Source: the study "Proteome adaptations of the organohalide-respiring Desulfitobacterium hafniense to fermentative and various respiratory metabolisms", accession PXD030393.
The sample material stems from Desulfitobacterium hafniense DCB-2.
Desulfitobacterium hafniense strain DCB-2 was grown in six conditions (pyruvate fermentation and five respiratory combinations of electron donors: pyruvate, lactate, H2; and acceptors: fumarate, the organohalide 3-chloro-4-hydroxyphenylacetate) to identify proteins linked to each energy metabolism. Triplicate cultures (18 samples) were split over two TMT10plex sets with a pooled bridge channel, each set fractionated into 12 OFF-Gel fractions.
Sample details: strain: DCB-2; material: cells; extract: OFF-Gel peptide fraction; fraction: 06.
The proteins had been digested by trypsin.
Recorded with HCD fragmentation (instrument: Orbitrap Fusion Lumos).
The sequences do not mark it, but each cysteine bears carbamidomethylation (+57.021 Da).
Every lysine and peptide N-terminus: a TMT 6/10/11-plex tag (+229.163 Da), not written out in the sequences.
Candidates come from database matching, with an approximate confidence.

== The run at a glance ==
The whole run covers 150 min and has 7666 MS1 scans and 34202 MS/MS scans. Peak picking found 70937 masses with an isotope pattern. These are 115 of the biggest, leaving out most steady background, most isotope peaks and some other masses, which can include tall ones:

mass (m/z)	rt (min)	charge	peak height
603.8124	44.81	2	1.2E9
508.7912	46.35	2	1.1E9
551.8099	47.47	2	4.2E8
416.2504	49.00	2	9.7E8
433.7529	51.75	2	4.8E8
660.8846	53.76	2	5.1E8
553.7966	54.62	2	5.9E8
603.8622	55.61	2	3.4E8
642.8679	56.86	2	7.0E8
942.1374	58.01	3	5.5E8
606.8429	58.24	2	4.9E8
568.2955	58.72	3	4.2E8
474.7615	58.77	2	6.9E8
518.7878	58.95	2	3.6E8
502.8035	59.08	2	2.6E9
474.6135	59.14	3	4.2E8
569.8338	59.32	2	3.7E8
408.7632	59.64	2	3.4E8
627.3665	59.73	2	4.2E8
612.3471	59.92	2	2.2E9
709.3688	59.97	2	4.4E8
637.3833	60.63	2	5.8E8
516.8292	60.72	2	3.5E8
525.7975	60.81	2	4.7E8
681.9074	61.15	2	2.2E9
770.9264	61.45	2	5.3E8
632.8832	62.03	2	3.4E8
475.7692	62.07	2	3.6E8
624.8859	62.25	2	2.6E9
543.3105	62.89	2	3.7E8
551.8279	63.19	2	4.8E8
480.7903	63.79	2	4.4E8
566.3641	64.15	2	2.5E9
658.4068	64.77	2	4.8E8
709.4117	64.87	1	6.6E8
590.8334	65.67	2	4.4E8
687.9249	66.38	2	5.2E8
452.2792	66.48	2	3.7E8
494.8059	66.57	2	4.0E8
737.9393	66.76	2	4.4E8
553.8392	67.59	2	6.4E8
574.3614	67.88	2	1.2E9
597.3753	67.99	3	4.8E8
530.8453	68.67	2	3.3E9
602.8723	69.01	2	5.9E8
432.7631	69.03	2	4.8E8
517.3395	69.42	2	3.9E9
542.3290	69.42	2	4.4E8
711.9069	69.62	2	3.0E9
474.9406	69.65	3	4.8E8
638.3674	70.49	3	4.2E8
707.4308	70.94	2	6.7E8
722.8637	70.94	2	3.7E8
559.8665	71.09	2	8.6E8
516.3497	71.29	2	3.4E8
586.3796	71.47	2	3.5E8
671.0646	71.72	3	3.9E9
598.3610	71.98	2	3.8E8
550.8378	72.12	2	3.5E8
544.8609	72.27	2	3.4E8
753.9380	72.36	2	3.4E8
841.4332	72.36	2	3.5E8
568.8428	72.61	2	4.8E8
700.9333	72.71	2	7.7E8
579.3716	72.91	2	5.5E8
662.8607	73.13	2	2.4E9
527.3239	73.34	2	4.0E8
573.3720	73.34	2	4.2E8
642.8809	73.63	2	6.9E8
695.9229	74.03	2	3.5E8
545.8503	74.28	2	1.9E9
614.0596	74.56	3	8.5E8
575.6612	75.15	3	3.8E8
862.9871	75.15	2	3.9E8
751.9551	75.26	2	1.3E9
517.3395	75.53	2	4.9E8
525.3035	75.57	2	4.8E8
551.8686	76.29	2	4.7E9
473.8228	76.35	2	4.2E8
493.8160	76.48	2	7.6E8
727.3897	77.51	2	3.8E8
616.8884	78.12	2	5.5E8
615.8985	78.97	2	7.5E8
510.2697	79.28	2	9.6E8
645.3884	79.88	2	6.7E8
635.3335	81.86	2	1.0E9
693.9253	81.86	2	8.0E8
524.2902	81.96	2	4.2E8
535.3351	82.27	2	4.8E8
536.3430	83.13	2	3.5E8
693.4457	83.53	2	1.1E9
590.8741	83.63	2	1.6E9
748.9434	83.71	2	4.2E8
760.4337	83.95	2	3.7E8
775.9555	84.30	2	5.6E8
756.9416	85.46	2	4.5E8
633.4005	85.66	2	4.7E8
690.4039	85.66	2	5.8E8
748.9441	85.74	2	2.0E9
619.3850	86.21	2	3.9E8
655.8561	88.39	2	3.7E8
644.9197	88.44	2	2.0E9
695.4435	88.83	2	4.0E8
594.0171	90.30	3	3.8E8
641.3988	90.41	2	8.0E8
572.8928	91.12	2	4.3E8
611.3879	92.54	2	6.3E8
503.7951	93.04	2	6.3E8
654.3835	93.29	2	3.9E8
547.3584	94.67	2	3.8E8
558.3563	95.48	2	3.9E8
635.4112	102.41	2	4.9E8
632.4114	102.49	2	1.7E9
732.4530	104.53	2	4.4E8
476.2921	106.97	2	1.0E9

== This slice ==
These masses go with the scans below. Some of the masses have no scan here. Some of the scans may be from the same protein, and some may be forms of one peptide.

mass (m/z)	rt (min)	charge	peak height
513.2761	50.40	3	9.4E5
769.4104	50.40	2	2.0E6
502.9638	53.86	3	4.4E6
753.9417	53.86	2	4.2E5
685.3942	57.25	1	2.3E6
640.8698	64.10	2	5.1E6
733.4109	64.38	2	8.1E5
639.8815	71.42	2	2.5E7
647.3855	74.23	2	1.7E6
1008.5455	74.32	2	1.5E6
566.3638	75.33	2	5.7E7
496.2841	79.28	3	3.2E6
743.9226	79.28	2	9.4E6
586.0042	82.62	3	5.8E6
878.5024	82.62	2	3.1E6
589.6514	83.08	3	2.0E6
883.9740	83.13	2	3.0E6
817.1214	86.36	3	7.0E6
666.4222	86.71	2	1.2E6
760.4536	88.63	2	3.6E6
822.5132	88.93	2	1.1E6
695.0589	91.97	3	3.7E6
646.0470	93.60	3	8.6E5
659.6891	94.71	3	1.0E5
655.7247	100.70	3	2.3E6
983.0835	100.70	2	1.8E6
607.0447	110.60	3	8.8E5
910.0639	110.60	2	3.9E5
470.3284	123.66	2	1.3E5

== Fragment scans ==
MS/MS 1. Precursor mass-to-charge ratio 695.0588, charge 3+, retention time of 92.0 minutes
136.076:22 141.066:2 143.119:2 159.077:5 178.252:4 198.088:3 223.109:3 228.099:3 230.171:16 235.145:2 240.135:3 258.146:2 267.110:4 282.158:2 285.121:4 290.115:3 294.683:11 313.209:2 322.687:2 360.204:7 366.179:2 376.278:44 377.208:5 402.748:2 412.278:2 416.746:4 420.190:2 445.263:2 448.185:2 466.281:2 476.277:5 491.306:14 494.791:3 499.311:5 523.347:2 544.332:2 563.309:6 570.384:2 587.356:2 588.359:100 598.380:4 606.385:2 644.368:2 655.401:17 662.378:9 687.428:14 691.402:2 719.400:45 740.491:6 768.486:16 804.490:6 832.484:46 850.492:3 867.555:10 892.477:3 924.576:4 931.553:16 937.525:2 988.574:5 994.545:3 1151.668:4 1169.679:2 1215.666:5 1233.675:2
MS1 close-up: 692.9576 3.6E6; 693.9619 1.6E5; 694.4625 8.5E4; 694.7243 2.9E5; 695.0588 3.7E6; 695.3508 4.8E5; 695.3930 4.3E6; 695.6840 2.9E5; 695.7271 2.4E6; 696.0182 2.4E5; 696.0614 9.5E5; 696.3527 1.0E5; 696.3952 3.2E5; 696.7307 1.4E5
Peak identities: 376.28 = y_1 +K, 491.31 = y_2 +D, 588.36 = y_3 +P, 294.68 = y_3^2, 687.43 = y_4 +V, 850.49 = y_5 +Y, 937.53 = y_6 +S, 994.55 = y_7 +G, 377.21 = b_1 +M[Oxidation], 476.28 = b_2 +V, 563.31 = b_3 +S, 662.38 = b_4 +V, 719.40 = b_5 +G, 832.48 = b_6 +I, 931.55 = b_7 +V, 988.57 = b_8 +G, 1233.68 = b_11 +TGS, 416.75 = y_5-H2O^2, 412.28 = b_2-CH4SO, 499.31 = b_3-CH4SO, 598.38 = b_4-CH4SO, 644.37 = b_4-H2O, 655.40 = b_5-CH4SO, 768.49 = b_6-CH4SO, 867.56 = b_7-CH4SO, 924.58 = b_8-CH4SO, 1169.68 = b_11-CH4SO, 1215.67 = b_11-H2O, 691.40 = a_5, 804.49 = a_6, 141.07 = int(GT-H2O), 159.08 = int(GT), 240.14 = int(VGT-H2O), 258.15 = int(VGT), 136.08 = imm. Y, 230.17 = cleaved tag
What it could be: {"M[Oxidation]VSVGIVGTGSYVPDK": "99%"}
Source protein: Beta-ketoacyl-[acyl-carrier-protein] synthase III (fabH, B8FRS6)

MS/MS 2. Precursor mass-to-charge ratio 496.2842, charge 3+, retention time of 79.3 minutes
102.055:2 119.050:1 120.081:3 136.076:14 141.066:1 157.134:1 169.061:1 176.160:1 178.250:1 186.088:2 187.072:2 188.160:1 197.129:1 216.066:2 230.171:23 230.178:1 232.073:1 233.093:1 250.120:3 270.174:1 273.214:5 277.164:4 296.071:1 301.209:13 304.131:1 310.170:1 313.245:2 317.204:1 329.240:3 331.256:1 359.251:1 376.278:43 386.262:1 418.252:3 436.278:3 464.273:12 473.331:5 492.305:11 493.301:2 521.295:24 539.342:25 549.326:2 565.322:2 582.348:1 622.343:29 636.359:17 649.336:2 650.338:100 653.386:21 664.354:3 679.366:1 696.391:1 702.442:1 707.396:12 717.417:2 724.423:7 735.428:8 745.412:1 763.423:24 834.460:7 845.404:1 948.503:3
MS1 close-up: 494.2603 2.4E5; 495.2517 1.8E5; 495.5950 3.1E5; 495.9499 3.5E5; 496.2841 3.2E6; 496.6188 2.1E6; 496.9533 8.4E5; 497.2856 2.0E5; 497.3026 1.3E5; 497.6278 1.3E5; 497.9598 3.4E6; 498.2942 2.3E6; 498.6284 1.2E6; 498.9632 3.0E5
Peak identities: 376.28 = y_1 +K, 539.34 = y_2 +Y, 270.17 = y_2^2, 653.39 = y_3 +N, 724.42 = y_4 +A, 301.21 = b_1 +A, 464.27 = b_2 +Y, 521.30 = b_3 +G, 650.34 = b_4 +E, 763.42 = b_5 +L, 834.46 = b_6 +A, 948.50 = b_7 +N, 359.25 = y_1-NH3, 636.36 = y_3-NH3, 707.40 = y_4-NH3, 745.41 = b_5-H2O, 273.21 = a_1, 436.28 = a_2, 493.30 = a_3, 622.34 = a_4, 735.43 = a_5, 169.06 = int(GE-H2O), 186.09 = int(AN), 187.07 = int(GE), 102.06 = imm. E, 136.08 = imm. Y, 230.17 = cleaved tag
What it could be: {"AYGELANYK": "99%"}
Source protein: CoA-substrate-specific enzyme activase (Dhaf_2933, B8FYN3)

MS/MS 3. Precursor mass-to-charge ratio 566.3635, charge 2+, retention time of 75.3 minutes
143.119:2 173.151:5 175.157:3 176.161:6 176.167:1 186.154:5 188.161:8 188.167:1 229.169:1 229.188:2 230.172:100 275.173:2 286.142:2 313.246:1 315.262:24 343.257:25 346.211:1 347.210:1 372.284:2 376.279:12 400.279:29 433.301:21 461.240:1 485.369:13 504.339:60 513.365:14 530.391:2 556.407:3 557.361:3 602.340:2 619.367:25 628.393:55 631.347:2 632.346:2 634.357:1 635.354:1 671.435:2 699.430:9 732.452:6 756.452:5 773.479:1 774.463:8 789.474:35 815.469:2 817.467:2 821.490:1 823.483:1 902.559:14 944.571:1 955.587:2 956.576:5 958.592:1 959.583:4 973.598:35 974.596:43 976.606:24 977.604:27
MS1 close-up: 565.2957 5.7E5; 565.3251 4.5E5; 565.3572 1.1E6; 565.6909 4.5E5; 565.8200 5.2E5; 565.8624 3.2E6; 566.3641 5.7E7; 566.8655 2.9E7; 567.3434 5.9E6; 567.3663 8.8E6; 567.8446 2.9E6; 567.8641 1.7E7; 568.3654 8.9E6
Peak identities: 376.28 = y_1 +K, 433.30 = y_2 +G, 504.34 = y_3 +A, 619.37 = y_4 +D, 732.45 = y_5 +I, 789.47 = y_6 +G, 343.26 = b_1 +L, 400.28 = b_2 +G, 513.37 = b_3 +I, 628.39 = b_4 +D, 699.43 = b_5 +A, 756.45 = b_6 +G, 602.34 = y_4-NH3, 315.26 = a_1, 372.28 = a_2, 485.37 = a_3, 671.44 = a_5, 557.36 = p-H2O^2, 286.14 = int(GID), 230.17 = cleaved tag
What it could be: {"LGIDAGK": "99%"}
Source protein: Beta-ketoacyl-[acyl-carrier-protein] synthase III (fabH, B8FRS6)

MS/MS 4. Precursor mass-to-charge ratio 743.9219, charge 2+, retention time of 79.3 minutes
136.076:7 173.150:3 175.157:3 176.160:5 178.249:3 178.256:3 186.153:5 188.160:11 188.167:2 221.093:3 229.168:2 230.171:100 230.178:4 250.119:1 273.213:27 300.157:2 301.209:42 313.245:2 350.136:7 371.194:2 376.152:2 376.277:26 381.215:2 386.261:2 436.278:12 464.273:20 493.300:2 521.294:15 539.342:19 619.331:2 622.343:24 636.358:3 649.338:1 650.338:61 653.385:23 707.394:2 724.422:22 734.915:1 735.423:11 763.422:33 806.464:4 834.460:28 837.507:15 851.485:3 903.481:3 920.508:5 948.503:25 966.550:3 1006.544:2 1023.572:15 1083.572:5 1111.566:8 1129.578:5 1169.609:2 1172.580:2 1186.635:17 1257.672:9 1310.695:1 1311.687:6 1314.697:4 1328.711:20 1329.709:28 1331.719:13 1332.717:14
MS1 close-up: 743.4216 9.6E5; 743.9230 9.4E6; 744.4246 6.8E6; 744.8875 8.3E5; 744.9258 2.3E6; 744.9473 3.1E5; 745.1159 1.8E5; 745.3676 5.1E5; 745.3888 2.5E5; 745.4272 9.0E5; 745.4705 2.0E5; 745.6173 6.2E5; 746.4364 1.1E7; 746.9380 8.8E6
The same neutral mass as scan 2, in a different charge state and at about the same time. The peaks in common include that scan's b_4, b_5, b_6, b_7, y_1, y_2, y_3 and y_4.
Peak identities: 376.28 = y_1 +K, 539.34 = y_2 +Y, 653.39 = y_3 +N, 724.42 = y_4 +A, 837.51 = y_5 +L, 966.55 = y_6 +E, 1023.57 = y_7 +G, 1186.64 = y_8 +Y, 301.21 = b_1 +A, 464.27 = b_2 +Y, 521.29 = b_3 +G, 650.34 = b_4 +E, 763.42 = b_5 +L, 834.46 = b_6 +A, 948.50 = b_7 +N, 1111.57 = b_8 +Y, 636.36 = y_3-NH3, 707.39 = y_4-NH3, 1006.54 = y_7-NH3, 1169.61 = y_8-NH3, 273.21 = a_1, 436.28 = a_2, 493.30 = a_3, 622.34 = a_4, 735.42 = a_5, 806.46 = a_6, 920.51 = a_7, 1083.57 = a_8, 734.92 = p-H2O^2, 221.09 = int(YG), 300.16 = int(GEL), 350.14 = int(YGE), 371.19 = int(GELA), 136.08 = imm. Y, 230.17 = cleaved tag
What it could be: {"AYGELANYK": "99%"}
Source protein: CoA-substrate-specific enzyme activase (Dhaf_2933, B8FYN3)

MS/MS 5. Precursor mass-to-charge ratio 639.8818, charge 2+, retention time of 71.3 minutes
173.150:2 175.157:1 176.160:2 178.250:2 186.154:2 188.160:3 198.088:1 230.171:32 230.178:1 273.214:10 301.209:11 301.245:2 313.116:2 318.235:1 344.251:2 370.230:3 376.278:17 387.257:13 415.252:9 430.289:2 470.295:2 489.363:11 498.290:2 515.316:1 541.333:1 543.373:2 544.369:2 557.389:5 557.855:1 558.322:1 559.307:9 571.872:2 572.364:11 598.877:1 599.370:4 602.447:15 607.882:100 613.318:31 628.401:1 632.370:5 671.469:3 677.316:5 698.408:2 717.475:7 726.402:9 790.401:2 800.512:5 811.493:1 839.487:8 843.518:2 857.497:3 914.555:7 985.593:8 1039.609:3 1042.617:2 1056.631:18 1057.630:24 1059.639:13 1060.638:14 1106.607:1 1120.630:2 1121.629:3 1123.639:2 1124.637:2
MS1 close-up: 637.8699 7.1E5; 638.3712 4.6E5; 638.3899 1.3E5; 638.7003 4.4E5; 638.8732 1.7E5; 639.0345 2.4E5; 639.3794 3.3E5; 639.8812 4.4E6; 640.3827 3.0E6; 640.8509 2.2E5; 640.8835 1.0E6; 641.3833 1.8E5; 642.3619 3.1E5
Peak identities: 376.28 = y_1 +K, 489.36 = y_2 +L, 602.45 = y_3 +I, 717.48 = y_4 +D, 301.21 = b_1 +A, 415.25 = b_2 +N, 677.32 = b_4 +M[Oxidation]D, 790.40 = b_5 +I, 800.51 = y_5-CH4SO, 914.56 = y_6-CH4SO, 498.29 = b_3-CH4SO, 613.32 = b_4-CH4SO, 726.40 = b_5-CH4SO, 839.49 = b_6-CH4SO, 273.21 = a_1, 387.26 = a_2, 607.88 = p-CH4SO^2, 230.17 = cleaved tag
What it could be: {"ANM[Oxidation]DILK": "99%"}
Source protein: CoA-substrate-specific enzyme activase (Dhaf_2933, B8FYN3)

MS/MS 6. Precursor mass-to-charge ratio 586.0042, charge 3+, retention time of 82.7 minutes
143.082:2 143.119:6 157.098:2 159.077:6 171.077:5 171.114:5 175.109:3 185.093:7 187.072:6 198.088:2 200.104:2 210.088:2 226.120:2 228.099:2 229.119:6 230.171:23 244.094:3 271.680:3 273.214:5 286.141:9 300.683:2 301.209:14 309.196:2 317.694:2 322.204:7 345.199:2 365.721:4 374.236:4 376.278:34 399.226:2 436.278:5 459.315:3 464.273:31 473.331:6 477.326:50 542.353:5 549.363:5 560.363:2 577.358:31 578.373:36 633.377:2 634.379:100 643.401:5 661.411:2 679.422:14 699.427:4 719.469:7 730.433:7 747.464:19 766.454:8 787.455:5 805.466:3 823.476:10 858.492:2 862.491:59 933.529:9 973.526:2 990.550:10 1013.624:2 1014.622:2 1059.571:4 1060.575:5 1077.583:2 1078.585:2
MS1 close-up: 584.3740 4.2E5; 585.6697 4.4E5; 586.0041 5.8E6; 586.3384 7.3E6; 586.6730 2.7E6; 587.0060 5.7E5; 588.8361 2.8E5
Peak identities: 376.28 = y_1 +K, 477.33 = y_2 +T, 578.37 = y_3 +T, 679.42 = y_4 +T, 766.45 = y_5 +S, 823.48 = y_6 +G, 301.21 = b_1 +A, 464.27 = b_2 +Y, 577.36 = b_3 +L, 634.38 = b_4 +G, 747.46 = b_5 +I, 862.49 = b_6 +D, 933.53 = b_7 +A, 990.55 = b_8 +G, 1077.58 = b_9 +S, 459.32 = y_2-H2O, 560.36 = y_3-H2O, 661.41 = y_4-H2O, 805.47 = y_6-H2O, 1059.57 = b_9-H2O, 273.21 = a_1, 436.28 = a_2, 549.36 = a_3, 719.47 = a_5, 143.12 = int(LG-CO), 159.08 = int(DA-CO), 171.11 = int(LG), 187.07 = int(DA), 229.12 = int(ID), 244.09 = int(DAG), 286.14 = int(GID), 399.23 = int(LGID), 230.17 = cleaved tag, 1060.58 = b_9-H2O 13C, 1078.59 = b_9 13C
What it could be: {"AYLGIDAGSTTTK": "99%"}
Source protein: CoA-substrate-specific enzyme activase (Dhaf_2933, B8FYN3)

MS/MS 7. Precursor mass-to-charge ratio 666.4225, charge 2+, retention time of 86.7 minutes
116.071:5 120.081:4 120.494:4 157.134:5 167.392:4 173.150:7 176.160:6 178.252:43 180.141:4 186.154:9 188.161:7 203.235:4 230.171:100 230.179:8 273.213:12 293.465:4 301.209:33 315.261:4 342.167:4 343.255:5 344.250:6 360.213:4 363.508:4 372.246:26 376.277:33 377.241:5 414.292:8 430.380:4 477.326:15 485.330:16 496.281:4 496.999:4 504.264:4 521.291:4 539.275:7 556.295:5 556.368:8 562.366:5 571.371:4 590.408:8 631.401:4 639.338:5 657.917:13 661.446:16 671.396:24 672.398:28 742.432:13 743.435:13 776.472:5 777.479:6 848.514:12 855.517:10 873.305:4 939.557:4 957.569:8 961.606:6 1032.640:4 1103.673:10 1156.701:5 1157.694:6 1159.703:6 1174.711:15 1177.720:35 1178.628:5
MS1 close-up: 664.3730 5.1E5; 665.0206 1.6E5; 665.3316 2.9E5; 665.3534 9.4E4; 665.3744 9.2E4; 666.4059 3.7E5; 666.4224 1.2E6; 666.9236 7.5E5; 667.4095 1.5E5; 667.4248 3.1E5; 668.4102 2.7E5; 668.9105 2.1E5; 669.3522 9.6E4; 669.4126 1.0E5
Peak identities: 376.28 = y_1 +K, 477.33 = y_2 +T, 590.41 = y_3 +L, 661.45 = y_4 +A, 776.47 = y_5 +D, 301.21 = b_1 +A, 372.25 = b_2 +A, 485.33 = b_3 +L, 556.37 = b_4 +A, 671.40 = b_5 +D, 742.43 = b_6 +A, 855.52 = b_7 +L, 273.21 = a_1, 344.25 = a_2, 230.17 = cleaved tag
What it could be: {"AALADALTK": "99%"}
Source protein: Urocanate reductase (Dhaf_3782, B8FRN8)

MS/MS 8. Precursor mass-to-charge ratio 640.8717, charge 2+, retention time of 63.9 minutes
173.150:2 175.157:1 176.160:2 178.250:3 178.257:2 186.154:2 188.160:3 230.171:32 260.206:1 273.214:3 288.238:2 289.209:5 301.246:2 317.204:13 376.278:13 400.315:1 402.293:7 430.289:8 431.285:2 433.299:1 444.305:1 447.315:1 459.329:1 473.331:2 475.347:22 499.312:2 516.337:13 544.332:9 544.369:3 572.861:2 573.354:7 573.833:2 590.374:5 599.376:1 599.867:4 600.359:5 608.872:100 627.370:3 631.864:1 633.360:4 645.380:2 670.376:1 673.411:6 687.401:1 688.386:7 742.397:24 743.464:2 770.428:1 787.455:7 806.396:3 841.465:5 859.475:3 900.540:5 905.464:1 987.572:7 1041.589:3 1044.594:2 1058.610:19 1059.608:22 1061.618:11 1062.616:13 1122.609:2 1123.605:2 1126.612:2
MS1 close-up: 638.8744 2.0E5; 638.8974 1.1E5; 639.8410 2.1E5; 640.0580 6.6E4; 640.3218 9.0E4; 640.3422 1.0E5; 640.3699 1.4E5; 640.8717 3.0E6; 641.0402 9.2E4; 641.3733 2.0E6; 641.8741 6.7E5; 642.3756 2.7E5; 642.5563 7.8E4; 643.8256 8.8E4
Peak identities: 376.28 = y_1 +K, 475.35 = y_2 +V, 590.37 = y_3 +D, 317.20 = b_1 +S, 430.29 = b_2 +L, 544.33 = b_3 +N, 806.40 = b_5 +M[Oxidation]D, 905.46 = b_6 +V, 573.35 = y_3-NH3, 673.41 = y_4-CH4SO, 787.46 = y_5-CH4SO, 900.54 = y_6-CH4SO, 627.37 = b_4-CH4SO, 742.40 = b_5-CH4SO, 841.47 = b_6-CH4SO, 289.21 = a_1, 402.29 = a_2, 516.34 = a_3, 608.87 = p-CH4SO^2, 631.86 = p-H2O^2, 230.17 = cleaved tag
What it could be: {"SLNM[Oxidation]DVK": "99%"}
Source protein: CoA-substrate-specific enzyme activase (Dhaf_2933, B8FYN3)

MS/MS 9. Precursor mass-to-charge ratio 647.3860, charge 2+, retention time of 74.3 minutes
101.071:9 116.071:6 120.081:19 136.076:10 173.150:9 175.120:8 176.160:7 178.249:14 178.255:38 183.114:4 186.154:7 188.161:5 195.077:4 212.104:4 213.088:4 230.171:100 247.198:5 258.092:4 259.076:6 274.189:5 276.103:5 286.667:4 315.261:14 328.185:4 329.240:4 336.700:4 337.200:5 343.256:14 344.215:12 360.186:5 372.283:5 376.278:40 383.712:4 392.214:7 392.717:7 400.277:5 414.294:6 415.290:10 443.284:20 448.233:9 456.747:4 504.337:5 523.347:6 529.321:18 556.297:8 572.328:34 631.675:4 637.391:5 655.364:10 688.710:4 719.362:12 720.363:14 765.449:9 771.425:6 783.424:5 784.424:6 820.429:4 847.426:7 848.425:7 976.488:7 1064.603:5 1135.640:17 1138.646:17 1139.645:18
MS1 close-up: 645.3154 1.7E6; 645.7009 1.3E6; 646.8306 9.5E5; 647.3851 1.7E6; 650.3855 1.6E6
Peak identities: 376.28 = y_1 +K, 523.35 = y_2 +F, 637.39 = y_3 +N, 765.45 = y_4 +Q, 343.26 = b_1 +L, 414.29 = b_2 +A, 529.32 = b_3 +D, 771.43 = b_5 +QN, 315.26 = a_1, 101.07 = imm. Q, 120.08 = imm. F, 230.17 = cleaved tag
What it could be: {"LADQNFK": "85%"}
Source protein: Urocanate reductase (Dhaf_3782, B8FRN8)

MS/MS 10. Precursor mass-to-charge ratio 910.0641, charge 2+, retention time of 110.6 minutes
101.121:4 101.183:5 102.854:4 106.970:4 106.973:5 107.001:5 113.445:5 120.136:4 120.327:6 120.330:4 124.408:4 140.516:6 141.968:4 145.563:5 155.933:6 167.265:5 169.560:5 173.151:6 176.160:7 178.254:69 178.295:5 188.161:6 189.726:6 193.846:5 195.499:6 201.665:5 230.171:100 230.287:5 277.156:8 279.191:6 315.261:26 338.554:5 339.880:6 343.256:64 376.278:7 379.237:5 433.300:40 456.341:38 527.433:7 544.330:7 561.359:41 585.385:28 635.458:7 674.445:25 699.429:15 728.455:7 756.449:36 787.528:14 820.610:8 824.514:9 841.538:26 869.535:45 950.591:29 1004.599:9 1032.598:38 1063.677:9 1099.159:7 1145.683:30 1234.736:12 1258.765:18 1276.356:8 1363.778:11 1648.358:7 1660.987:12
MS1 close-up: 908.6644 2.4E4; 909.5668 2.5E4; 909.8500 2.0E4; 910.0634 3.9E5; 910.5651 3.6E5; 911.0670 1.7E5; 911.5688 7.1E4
Peak identities: 376.28 = y_1 +K, 433.30 = y_2 +G, 561.36 = y_3 +Q, 674.45 = y_4 +I, 787.53 = y_5 +L, 950.59 = y_6 +Y, 1063.68 = y_7 +I, 1234.74 = y_9 +NG, 1363.78 = y_10 +E, 343.26 = b_1 +L, 456.34 = b_2 +I, 585.39 = b_3 +E, 699.43 = b_4 +N, 756.45 = b_5 +G, 869.54 = b_6 +I, 1032.60 = b_7 +Y, 1145.68 = b_8 +L, 1258.77 = b_9 +I, 544.33 = y_3-NH3, 315.26 = a_1, 728.46 = a_5, 841.54 = a_6, 1004.60 = a_7, 277.16 = int(IY), 230.17 = cleaved tag
What it could be: {"LIENGIYLIQGK": "99%"}
Source protein: Aconitate hydratase domain protein (Dhaf_1133, B8FZW9)

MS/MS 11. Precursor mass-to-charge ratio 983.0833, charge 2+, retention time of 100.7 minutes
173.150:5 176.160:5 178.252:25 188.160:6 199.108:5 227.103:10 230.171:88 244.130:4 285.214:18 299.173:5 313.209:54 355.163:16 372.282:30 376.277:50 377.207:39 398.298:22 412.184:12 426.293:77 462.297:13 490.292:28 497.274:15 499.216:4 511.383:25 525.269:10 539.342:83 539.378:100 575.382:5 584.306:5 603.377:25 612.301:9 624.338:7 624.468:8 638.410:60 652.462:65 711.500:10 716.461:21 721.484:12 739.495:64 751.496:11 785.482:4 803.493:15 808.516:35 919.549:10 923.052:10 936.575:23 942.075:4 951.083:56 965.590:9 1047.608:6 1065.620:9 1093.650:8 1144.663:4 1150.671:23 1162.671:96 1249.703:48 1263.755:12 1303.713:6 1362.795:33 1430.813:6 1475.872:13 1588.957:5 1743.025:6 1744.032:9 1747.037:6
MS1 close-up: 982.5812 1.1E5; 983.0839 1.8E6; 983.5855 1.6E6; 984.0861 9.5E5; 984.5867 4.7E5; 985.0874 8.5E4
Peak identities: 376.28 = y_1 +K, 539.34 = y_2 +Y, 638.41 = y_3 +V, 751.50 = y_4 +I, 808.52 = y_5 +G, 936.58 = y_6 +Q, 1065.62 = y_7 +E, 1162.67 = y_8 +P, 1249.70 = y_9 +S, 1362.80 = y_10 +L, 1475.87 = y_11 +I, 1588.96 = y_12 +I, 377.21 = b_1 +M[Oxidation], 490.29 = b_2 +I, 603.38 = b_3 +I, 716.46 = b_4 +L, 803.49 = b_5 +S, 919.55 = y_6-NH3, 1047.61 = y_7-H2O, 1144.66 = y_8-H2O, 426.29 = b_2-CH4SO, 539.38 = b_3-CH4SO, 652.46 = b_4-CH4SO, 739.50 = b_5-CH4SO, 785.48 = b_5-H2O, 965.59 = b_7-CH4SO, 1093.65 = b_8-CH4SO, 1150.67 = b_9-CH4SO, 1263.76 = b_10-CH4SO, 462.30 = a_2, 575.38 = a_3, 951.08 = p-CH4SO^2, 199.11 = int(PE-CO), 227.10 = int(PE), 299.17 = int(QGI), 355.16 = int(PEQ), 412.18 = int(PEQG), 525.27 = int(PEQGI), 624.34 = int(PEQGIV), 230.17 = cleaved tag
What it could be: {"M[Oxidation]IILSPEQGIVYK": "99%"}
Source protein: CoA-substrate-specific enzyme activase (Dhaf_2933, B8FYN3)

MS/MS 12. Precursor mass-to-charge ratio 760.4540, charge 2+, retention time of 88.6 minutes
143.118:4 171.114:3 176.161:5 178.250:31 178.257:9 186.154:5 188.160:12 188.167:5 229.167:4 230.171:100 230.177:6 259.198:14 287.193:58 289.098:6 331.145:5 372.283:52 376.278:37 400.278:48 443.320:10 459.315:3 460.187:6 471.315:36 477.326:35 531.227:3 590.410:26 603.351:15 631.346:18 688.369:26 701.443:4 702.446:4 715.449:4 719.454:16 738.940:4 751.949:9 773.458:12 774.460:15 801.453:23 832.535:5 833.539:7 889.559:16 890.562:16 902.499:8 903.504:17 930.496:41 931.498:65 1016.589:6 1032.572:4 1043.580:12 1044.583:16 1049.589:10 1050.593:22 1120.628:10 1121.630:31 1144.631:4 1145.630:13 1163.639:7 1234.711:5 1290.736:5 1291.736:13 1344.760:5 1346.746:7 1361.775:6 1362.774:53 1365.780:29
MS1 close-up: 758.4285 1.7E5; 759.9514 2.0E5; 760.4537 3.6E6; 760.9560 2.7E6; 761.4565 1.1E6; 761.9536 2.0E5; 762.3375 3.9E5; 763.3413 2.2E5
Peak identities: 376.28 = y_1 +K, 477.33 = y_2 +T, 590.41 = y_3 +I, 719.45 = y_4 +E, 832.54 = y_5 +L, 889.56 = y_6 +G, 1049.59 = y_7 +C, 1120.63 = y_8 +A, 287.19 = b_1 +G, 400.28 = b_2 +I, 471.32 = b_3 +A, 631.35 = b_4 +C, 688.37 = b_5 +G, 801.45 = b_6 +L, 930.50 = b_7 +E, 1043.58 = b_8 +I, 1144.63 = b_9 +T, 459.32 = y_2-H2O, 701.44 = y_4-H2O, 1032.57 = y_7-NH3, 259.20 = a_1, 372.28 = a_2, 443.32 = a_3, 603.35 = a_4, 773.46 = a_6, 902.50 = a_7, 143.12 = int(GL-CO), 171.11 = int(GL), 289.10 = int(ACG), 331.15 = int(CGL), 460.19 = int(CGLE), 230.17 = cleaved tag, 890.56 = y_6 13C
What it could be: {"GIACGLEITK": "99%"}
Source protein: Probable nicotinate-nucleotide pyrophosphorylase [carboxylating] (Dhaf_0158, B8FZE3)

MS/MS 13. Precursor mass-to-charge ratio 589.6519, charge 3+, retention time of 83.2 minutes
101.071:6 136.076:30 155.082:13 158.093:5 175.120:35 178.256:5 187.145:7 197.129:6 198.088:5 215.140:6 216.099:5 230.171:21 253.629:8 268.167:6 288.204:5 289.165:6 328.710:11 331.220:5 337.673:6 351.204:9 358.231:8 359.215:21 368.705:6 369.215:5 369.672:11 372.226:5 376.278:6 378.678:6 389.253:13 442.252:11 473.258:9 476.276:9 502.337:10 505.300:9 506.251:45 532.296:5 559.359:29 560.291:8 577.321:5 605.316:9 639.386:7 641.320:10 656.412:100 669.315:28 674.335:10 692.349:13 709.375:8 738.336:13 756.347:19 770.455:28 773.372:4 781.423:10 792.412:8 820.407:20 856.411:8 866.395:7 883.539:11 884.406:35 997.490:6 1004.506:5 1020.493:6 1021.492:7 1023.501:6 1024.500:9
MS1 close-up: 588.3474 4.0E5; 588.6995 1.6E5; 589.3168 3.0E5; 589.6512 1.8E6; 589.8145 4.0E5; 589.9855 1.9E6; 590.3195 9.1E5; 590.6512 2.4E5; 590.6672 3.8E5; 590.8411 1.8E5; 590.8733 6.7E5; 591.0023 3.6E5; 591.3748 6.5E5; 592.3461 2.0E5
Peak identities: 175.12 = y_1 +R, 288.20 = y_2 +I, 389.25 = y_3 +T, 502.34 = y_4 +I, 559.36 = y_5 +G, 656.41 = y_6 +P, 328.71 = y_6^2, 770.46 = y_7 +N, 883.54 = y_8 +L, 359.22 = b_1 +E, 506.25 = b_2 +M[Oxidation], 669.32 = b_3 +Y, 756.35 = b_4 +S, 884.41 = b_5 +Q, 997.49 = b_6 +L, 158.09 = y_1-NH3, 372.23 = y_3-NH3, 639.39 = y_6-NH3, 442.25 = b_2-CH4SO, 605.32 = b_3-CH4SO, 692.35 = b_4-CH4SO, 738.34 = b_4-H2O, 820.41 = b_5-CH4SO, 866.40 = b_5-H2O, 331.22 = a_1, 641.32 = a_3, 856.41 = a_5, 155.08 = int(PG), 187.15 = int(IT-CO), 197.13 = int(IT-H2O), 198.09 = int(SQ-H2O), 215.14 = int(IT), 216.10 = int(SQ), 268.17 = int(PGI), 369.22 = int(PGIT), 101.07 = imm. Q, 136.08 = imm. Y, 230.17 = cleaved tag
What it could be: {"EM[Oxidation]YSQLNPGITIR": "99%"}
Source protein: CoA-substrate-specific enzyme activase (Dhaf_2933, B8FYN3)

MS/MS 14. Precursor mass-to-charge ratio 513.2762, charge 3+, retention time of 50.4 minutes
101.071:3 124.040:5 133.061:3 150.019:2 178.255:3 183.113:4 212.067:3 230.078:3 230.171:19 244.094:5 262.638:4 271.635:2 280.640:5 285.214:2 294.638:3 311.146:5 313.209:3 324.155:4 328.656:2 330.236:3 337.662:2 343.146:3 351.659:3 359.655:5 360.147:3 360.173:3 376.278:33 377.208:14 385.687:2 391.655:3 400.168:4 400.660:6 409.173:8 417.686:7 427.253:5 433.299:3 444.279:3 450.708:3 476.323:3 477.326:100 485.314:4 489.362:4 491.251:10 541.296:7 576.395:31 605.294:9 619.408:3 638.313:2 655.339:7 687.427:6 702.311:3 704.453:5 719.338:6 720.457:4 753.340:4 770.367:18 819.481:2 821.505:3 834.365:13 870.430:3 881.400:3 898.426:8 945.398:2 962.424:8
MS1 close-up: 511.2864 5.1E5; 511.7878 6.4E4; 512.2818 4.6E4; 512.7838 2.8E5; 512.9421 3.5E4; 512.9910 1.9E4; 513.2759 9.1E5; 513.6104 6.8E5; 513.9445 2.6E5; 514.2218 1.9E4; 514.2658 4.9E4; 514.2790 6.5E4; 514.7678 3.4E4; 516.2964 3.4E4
Peak identities: 376.28 = y_1 +K, 477.33 = y_2 +T, 576.40 = y_3 +V, 704.45 = y_4 +Q, 819.48 = y_5 +D, 377.21 = b_1 +M[Oxidation], 491.25 = b_2 +N, 605.29 = b_3 +N, 719.34 = b_4 +N, 834.37 = b_5 +D, 962.42 = b_6 +Q, 687.43 = y_4-NH3, 427.25 = b_2-CH4SO, 541.30 = b_3-CH4SO, 655.34 = b_4-CH4SO, 702.31 = b_4-NH3, 770.37 = b_5-CH4SO, 898.43 = b_6-CH4SO, 945.40 = b_6-NH3, 230.08 = int(ND), 244.09 = int(DQ), 101.07 = imm. Q, 230.17 = cleaved tag
What it could be: {"M[Oxidation]NNNDQVTK": "99%"}
Source protein: Uncharacterized protein (Dhaf_0742, B8FW20)

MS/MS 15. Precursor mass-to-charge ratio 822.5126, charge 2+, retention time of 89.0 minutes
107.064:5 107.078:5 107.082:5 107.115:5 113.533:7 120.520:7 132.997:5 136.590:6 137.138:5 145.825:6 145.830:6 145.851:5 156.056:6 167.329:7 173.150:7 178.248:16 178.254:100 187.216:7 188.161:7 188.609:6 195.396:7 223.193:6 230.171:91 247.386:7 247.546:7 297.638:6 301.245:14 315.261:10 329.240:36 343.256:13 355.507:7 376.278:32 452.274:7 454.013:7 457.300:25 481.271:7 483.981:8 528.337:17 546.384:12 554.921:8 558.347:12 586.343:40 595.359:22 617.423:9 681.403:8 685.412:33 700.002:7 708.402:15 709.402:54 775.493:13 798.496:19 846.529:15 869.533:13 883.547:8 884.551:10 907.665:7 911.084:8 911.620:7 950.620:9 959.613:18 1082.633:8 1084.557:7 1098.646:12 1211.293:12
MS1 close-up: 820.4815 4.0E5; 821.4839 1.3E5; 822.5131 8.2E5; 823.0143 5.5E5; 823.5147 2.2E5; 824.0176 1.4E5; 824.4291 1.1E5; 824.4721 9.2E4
Peak identities: 376.28 = y_1 +K, 546.38 = y_3 +AV, 617.42 = y_4 +A, 775.49 = y_6 +GT, 846.53 = y_7 +A, 959.61 = y_8 +I, 329.24 = b_1 +V, 457.30 = b_2 +Q, 586.34 = b_3 +E, 685.41 = b_4 +V, 798.50 = b_5 +I, 869.53 = b_6 +A, 1098.65 = b_9 +GTA, 301.25 = a_1, 558.35 = a_3, 230.17 = cleaved tag
What it could be: {"VQEVIAGTAAVK": "99%"}
Source protein: CoA-substrate-specific enzyme activase (Dhaf_2933, B8FYN3)

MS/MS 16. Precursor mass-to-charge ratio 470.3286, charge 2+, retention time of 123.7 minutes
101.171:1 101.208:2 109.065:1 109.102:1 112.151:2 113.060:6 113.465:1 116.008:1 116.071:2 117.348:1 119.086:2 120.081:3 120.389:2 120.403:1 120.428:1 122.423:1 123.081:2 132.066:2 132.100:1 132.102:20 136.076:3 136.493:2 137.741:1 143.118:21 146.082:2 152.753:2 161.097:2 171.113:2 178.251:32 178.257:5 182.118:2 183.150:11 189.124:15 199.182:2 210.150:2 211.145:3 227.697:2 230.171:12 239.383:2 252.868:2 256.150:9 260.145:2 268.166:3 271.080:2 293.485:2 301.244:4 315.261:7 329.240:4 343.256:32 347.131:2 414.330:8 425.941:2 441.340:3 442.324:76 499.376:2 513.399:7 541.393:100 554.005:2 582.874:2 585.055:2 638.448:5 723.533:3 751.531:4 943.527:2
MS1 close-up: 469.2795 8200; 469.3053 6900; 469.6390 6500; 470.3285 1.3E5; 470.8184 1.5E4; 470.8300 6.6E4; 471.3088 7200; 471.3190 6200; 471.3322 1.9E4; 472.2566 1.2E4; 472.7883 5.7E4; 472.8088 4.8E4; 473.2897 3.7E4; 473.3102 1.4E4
Peak identities: 132.10 = y_1 +L, 189.12 = y_2 +G, 343.26 = b_1 +L, 442.32 = b_2 +V, 541.39 = b_3 +V, 638.45 = b_4 +P, 751.53 = b_5 +I, 171.11 = y_2-H2O, 315.26 = a_1, 414.33 = a_2, 513.40 = a_3, 723.53 = a_5, 183.15 = int(PI-CO), 211.15 = int(PI), 268.17 = int(PIG), 230.17 = cleaved tag
What it could be: {"LVVPIGL": "50%", "LVVPLGI": "50%"}
I/L variants: identical fragment masses.
Source protein: Uncharacterized protein (Dhaf_2823, B8FXC8)

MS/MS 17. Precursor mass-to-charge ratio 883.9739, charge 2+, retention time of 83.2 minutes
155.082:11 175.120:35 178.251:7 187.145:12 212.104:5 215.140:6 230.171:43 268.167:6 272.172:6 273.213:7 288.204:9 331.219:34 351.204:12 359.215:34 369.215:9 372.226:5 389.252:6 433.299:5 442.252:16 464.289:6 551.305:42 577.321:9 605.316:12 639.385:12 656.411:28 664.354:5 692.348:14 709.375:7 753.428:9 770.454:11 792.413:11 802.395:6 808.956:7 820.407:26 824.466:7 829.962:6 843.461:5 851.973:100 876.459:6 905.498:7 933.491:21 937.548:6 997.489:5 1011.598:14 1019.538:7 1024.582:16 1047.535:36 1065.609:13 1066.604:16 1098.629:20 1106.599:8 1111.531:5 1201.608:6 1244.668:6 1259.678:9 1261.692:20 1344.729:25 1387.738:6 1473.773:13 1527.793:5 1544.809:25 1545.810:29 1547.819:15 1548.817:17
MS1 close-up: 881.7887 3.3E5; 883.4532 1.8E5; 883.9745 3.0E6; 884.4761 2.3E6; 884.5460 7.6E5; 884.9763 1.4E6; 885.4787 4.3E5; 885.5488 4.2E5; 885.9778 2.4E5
Same neutral mass as scan 13, in a different charge state and at about the same time. Shared peaks include that scan's b_1, b_6, y_1, y_2, y_3, y_6 and y_7.
Peak identities: 175.12 = y_1 +R, 288.20 = y_2 +I, 389.25 = y_3 +T, 656.41 = y_6 +PGI, 770.45 = y_7 +N, 1011.60 = y_9 +QL, 1098.63 = y_10 +S, 1261.69 = y_11 +Y, 359.22 = b_1 +E, 997.49 = b_6, 1111.53 = b_7 +N, 372.23 = y_3-NH3, 639.39 = y_6-NH3, 753.43 = y_7-NH3, 1244.67 = y_11-NH3, 1344.73 = y_12-CH4SO, 442.25 = b_2-CH4SO, 605.32 = b_3-CH4SO, 692.35 = b_4-CH4SO, 820.41 = b_5-CH4SO, 933.49 = b_6-CH4SO, 1047.54 = b_7-CH4SO, 1201.61 = b_9-CH4SO, 331.22 = a_1, 851.97 = p-CH4SO^2, 268.17 = int(PGI), 369.22 = int(PGIT), 230.17 = cleaved tag
What it could be: {"EM[Oxidation]YSQLNPGITIR": "99%"}
Source protein: CoA-substrate-specific enzyme activase (Dhaf_2933, B8FYN3)

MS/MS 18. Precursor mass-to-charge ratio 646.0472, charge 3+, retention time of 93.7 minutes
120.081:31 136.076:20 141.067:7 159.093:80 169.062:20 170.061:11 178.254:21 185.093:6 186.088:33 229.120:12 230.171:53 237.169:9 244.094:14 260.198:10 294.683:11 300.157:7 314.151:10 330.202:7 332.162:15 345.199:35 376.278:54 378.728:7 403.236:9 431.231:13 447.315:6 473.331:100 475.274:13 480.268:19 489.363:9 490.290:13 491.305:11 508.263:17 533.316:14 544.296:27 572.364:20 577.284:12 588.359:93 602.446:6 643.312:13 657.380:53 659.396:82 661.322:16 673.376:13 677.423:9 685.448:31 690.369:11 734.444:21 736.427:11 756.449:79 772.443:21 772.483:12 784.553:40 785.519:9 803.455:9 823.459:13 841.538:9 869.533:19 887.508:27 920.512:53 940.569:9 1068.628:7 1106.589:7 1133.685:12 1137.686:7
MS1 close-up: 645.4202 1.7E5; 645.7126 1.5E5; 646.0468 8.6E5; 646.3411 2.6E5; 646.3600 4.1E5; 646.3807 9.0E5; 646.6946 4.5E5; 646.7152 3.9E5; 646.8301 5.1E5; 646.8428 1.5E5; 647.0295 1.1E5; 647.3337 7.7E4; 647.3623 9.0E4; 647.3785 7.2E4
Against scan 1, this peptide measures about 147.03 Da lighter. Shared peaks include scan 1's y_1, y_2, y_3 and y_3^2. Shifted by that mass: scan 1's b_5 to 572.36 (b_4 here), b_6 to 685.45 (b_5 here), b_8 to 841.54 (b_7 here).
Peak identities: 376.28 = y_1 +K, 491.31 = y_2 +D, 588.36 = y_3 +P, 294.68 = y_3^2, 572.36 = b_4, 685.45 = b_5 +I, 841.54 = b_7 +VG, 1068.63 = b_10-H2O, 136.08 = imm. Y, 230.17 = cleaved tag
What it could be: {"VSVGIVGTGSYVPDK": "90%"}
Source protein: Beta-ketoacyl-[acyl-carrier-protein] synthase III (fabH, B8FRS6)

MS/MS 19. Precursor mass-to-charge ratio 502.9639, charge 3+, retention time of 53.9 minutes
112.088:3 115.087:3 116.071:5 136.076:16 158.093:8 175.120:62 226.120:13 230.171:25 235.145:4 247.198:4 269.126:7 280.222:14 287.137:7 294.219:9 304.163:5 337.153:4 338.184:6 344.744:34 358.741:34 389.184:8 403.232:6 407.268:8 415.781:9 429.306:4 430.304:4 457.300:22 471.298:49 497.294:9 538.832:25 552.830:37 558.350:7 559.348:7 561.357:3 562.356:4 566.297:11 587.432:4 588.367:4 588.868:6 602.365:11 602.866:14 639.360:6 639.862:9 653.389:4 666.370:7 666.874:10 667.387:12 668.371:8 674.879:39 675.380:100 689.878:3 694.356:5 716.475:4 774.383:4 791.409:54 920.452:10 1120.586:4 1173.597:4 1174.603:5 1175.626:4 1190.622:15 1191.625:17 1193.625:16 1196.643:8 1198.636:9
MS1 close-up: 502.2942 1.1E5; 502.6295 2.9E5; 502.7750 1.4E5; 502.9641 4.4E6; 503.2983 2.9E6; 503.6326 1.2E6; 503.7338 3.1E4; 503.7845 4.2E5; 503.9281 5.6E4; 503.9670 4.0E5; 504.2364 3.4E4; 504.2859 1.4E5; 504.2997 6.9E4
Peak identities: 175.12 = y_1 +R, 304.16 = y_2 +E, 403.23 = y_3 +V, 566.30 = y_4 +Y, 694.36 = y_5 +Q, 791.41 = y_6 +P, 920.45 = y_7 +E, 587.43 = b_1 +K, 294.22 = b_1^2, 716.48 = b_2 +E, 358.74 = b_2^2, 407.27 = b_3^2 +P, 471.30 = b_4^2 +Q, 552.83 = b_5^2 +Y, 602.37 = b_6^2 +V, 158.09 = y_1-NH3, 287.14 = y_2-NH3, 774.38 = y_6-NH3, 497.29 = p-NH3^3, 226.12 = int(PQ), 389.18 = int(PQY), 112.09 = imm. R-NH3, 136.08 = imm. Y, 230.17 = cleaved tag, 602.87 = b_6^2 13C
What it could be: {"KEPQYVER": "99%"}
Source protein: Aconitate hydratase domain protein (Dhaf_1133, B8FZW9)

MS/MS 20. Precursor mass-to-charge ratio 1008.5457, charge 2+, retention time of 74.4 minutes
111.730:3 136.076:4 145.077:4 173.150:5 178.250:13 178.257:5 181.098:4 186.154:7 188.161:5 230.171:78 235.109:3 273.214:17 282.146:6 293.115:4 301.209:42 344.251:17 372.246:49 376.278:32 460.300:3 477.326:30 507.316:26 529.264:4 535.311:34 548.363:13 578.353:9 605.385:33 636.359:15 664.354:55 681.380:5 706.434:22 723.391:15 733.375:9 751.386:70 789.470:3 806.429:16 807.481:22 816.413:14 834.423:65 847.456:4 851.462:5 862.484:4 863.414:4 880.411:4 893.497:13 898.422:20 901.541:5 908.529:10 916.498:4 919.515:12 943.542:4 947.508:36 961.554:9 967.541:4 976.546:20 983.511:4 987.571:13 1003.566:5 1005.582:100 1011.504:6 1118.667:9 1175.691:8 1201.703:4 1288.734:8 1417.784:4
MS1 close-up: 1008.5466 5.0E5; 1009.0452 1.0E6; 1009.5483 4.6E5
Peak identities: 376.28 = y_1 +K, 477.33 = y_2 +T, 548.36 = y_3 +A, 605.39 = y_4 +G, 706.43 = y_5 +T, 807.48 = y_6 +T, 908.53 = y_7 +T, 1005.58 = y_8 +P, 1118.67 = y_9 +I, 301.21 = b_1 +A, 372.25 = b_2 +A, 535.31 = b_3 +Y, 664.35 = b_4 +E, 751.39 = b_5 +S, 898.42 = b_6 +M[Oxidation], 1011.50 = b_7 +I, 460.30 = y_2-NH3, 789.47 = y_6-H2O, 987.57 = y_8-H2O, 1201.70 = y_10-CH4SO, 1288.73 = y_11-CH4SO, 1417.78 = y_12-CH4SO, 733.38 = b_5-H2O, 834.42 = b_6-CH4SO, 880.41 = b_6-H2O, 947.51 = b_7-CH4SO, 273.21 = a_1, 344.25 = a_2, 507.32 = a_3, 636.36 = a_4, 723.39 = a_5, 983.51 = a_7, 976.55 = p-CH4SO^2, 235.11 = int(AY), 293.12 = int(YE), 529.26 = int(PTTTGA), 136.08 = imm. Y, 230.17 = cleaved tag
What it could be: {"AAYESM[Oxidation]IPTTTGATK": "99%"}
Source protein: Glyceraldehyde-3-phosphate dehydrogenase (Dhaf_2756, B8FWG9)

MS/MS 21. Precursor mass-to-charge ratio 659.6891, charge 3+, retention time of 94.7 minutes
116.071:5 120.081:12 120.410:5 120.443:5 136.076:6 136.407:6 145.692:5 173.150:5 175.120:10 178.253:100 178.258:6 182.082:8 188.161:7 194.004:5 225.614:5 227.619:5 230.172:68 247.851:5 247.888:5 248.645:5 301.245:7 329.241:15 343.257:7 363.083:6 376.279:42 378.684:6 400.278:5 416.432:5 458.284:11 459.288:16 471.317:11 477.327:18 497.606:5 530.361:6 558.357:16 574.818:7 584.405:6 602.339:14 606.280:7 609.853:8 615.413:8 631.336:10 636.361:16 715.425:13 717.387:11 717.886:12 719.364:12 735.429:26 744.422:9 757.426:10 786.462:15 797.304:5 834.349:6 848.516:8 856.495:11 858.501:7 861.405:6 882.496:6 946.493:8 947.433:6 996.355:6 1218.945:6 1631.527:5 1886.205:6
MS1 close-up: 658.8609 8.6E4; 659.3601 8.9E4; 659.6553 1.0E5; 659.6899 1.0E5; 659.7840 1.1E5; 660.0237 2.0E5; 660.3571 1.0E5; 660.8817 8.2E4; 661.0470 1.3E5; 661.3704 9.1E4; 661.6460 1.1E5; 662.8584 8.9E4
Peak identities: 175.12 = y_1 +R, 631.34 = y_5, 744.42 = y_6 +L, 329.24 = b_1 +V, 458.28 = b_2 +E, 602.34 = b_4 +SG, 715.43 = b_5 +L, 786.46 = b_6 +A, 301.25 = a_1, 230.17 = cleaved tag
What it could be: {"VESGLAAM[Oxidation]QTLAQAWR": "90%"}
Source protein: UDP-N-acetylmuramoyl-tripeptide--D-alanyl-D-alanine ligase (murF, B8FT60)

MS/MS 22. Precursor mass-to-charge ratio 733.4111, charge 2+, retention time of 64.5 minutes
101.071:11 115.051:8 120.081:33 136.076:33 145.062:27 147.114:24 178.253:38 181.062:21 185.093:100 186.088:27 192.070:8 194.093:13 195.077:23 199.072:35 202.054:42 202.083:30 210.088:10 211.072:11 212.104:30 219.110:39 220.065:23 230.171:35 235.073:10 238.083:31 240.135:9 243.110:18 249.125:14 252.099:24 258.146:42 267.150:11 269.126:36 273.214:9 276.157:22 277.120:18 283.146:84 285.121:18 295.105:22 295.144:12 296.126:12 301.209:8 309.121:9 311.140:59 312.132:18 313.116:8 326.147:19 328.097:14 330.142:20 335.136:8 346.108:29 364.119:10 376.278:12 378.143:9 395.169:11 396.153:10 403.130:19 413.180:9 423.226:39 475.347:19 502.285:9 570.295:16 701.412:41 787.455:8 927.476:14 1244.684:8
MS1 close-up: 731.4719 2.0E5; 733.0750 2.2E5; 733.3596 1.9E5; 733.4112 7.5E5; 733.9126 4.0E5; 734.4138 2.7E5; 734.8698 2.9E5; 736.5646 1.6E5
Peak identities: none
What it could be: not identified

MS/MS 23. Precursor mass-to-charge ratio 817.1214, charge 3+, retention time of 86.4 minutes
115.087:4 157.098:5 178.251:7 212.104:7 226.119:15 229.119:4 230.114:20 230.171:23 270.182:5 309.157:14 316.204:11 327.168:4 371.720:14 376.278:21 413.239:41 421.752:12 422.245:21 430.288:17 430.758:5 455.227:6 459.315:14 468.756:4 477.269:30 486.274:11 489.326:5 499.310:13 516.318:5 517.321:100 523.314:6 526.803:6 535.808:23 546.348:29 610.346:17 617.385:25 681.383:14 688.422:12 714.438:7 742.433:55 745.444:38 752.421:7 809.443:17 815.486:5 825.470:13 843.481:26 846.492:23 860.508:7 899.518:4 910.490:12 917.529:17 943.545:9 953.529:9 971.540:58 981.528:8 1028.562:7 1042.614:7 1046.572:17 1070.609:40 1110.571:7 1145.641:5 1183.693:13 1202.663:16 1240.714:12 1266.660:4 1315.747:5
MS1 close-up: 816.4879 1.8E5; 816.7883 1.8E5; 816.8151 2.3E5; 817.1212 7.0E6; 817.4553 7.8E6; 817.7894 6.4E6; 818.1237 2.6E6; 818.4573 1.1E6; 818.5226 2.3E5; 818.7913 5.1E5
Peak identities: 376.28 = y_1 +K, 523.31 = y_2 +M[Oxidation], 610.35 = y_3 +S, 681.38 = y_4 +A, 752.42 = y_5 +A, 809.44 = y_6 +G, 910.49 = y_7 +T, 981.53 = y_8 +A, 1110.57 = y_9 +E, 1266.66 = y_11 +GV, 430.29 = b_2 +SL, 517.32 = b_3 +S, 742.43 = b_5 +PQ, 843.48 = b_6 +T, 971.54 = b_7 +Q, 1070.61 = b_8 +V, 1183.69 = b_9 +I, 1240.71 = b_10 +G, 459.32 = y_2-CH4SO, 546.35 = y_3-CH4SO, 617.39 = y_4-CH4SO, 688.42 = y_5-CH4SO, 745.44 = y_6-CH4SO, 846.49 = y_7-CH4SO, 917.53 = y_8-CH4SO, 1046.57 = y_9-CH4SO, 1145.64 = y_10-CH4SO, 1202.66 = y_11-CH4SO, 1315.75 = y_12-CH4SO, 499.31 = b_3-H2O, 825.47 = b_6-H2O, 953.53 = b_7-H2O, 489.33 = a_3, 714.44 = a_5, 815.49 = a_6, 943.55 = a_7, 1042.61 = a_8, 157.10 = int(GV), 212.10 = int(QT-H2O), 226.12 = int(PQ), 229.12 = int(VE), 230.11 = int(QT), 270.18 = int(VIG), 309.16 = int(PQT-H2O), 327.17 = int(PQT), 455.23 = int(PQTQ), 230.17 = cleaved tag
What it could be: {"SLSPQTQVIGVEATGAASM[Oxidation]K": "99%"}
Source protein: L-threonine dehydratase (ilvA, B8FYH6)

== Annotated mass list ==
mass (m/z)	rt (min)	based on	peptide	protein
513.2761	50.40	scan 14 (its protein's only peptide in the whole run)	M[Oxidation]NNNDQVTK	Uncharacterized protein (B8FW20) (rests on one peptide)
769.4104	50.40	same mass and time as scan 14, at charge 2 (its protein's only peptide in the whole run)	M[Oxidation]NNNDQVTK	Uncharacterized protein (B8FW20) (rests on one peptide)
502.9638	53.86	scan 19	KEPQYVER	Aconitate hydratase domain protein (B8FZW9)
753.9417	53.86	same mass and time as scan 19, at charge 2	KEPQYVER	Aconitate hydratase domain protein (B8FZW9)
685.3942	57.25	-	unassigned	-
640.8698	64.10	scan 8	SLNM[Oxidation]DVK	CoA-substrate-specific enzyme activase (B8FYN3)
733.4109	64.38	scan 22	unassigned	-
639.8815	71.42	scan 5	ANM[Oxidation]DILK	CoA-substrate-specific enzyme activase (B8FYN3)
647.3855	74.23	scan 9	LADQNFK	Urocanate reductase (B8FRN8)
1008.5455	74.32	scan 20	AAYESM[Oxidation]IPTTTGATK	Glyceraldehyde-3-phosphate dehydrogenase (B8FWG9)
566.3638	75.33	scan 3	LGIDAGK	fabH
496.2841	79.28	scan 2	AYGELANYK	CoA-substrate-specific enzyme activase (B8FYN3)
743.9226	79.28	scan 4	AYGELANYK	CoA-substrate-specific enzyme activase (B8FYN3)
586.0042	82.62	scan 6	AYLGIDAGSTTTK	CoA-substrate-specific enzyme activase (B8FYN3)
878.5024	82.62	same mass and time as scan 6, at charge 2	AYLGIDAGSTTTK	CoA-substrate-specific enzyme activase (B8FYN3)
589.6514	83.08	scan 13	EM[Oxidation]YSQLNPGITIR	CoA-substrate-specific enzyme activase (B8FYN3)
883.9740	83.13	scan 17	EM[Oxidation]YSQLNPGITIR	CoA-substrate-specific enzyme activase (B8FYN3)
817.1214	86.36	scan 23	SLSPQTQVIGVEATGAASM[Oxidation]K	ilvA
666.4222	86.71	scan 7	AALADALTK	Urocanate reductase (B8FRN8)
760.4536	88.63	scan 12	GIACGLEITK	Probable nicotinate-nucleotide pyrophosphorylase [carboxylating] (B8FZE3)
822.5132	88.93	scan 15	VQEVIAGTAAVK	CoA-substrate-specific enzyme activase (B8FYN3)
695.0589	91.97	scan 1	M[Oxidation]VSVGIVGTGSYVPDK	fabH
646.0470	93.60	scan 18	VSVGIVGTGSYVPDK	fabH
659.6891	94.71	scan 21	VESGLAAM[Oxidation]QTLAQAWR	murF
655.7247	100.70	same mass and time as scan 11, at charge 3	M[Oxidation]IILSPEQGIVYK	CoA-substrate-specific enzyme activase (B8FYN3)
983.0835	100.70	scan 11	M[Oxidation]IILSPEQGIVYK	CoA-substrate-specific enzyme activase (B8FYN3)
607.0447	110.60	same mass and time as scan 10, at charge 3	LIENGIYLIQGK	Aconitate hydratase domain protein (B8FZW9)
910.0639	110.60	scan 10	LIENGIYLIQGK	Aconitate hydratase domain protein (B8FZW9)
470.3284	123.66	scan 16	LVVPIGL (I or L uncertain)	Uncharacterized protein (B8FXC8)

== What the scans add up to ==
- Scans 1, 3 and 18: 3 peptides of Beta-ketoacyl-[acyl-carrier-protein] synthase III (fabH, B8FRS6). These scans cover residues 1-16 and 267-273 of its 331 residues.
- Scans 2, 4, 5, 6, 8, 11, 13, 15 and 17: 7 peptides of CoA-substrate-specific enzyme activase (Dhaf_2933, B8FYN3). These scans cover residues 18-30, 80-91, 320-332, 364-376, 459-465, 776-782 and 827-835 of its 1415 residues.
- Scans 7 and 9: 2 peptides of Urocanate reductase (Dhaf_3782, B8FRN8). These scans cover residues 588-594 and 704-712 of its 715 residues.
- Scans 10 and 19: 2 peptides of Aconitate hydratase domain protein (Dhaf_1133, B8FZW9). These scans cover residues 4-15 and 598-605 of its 783 residues.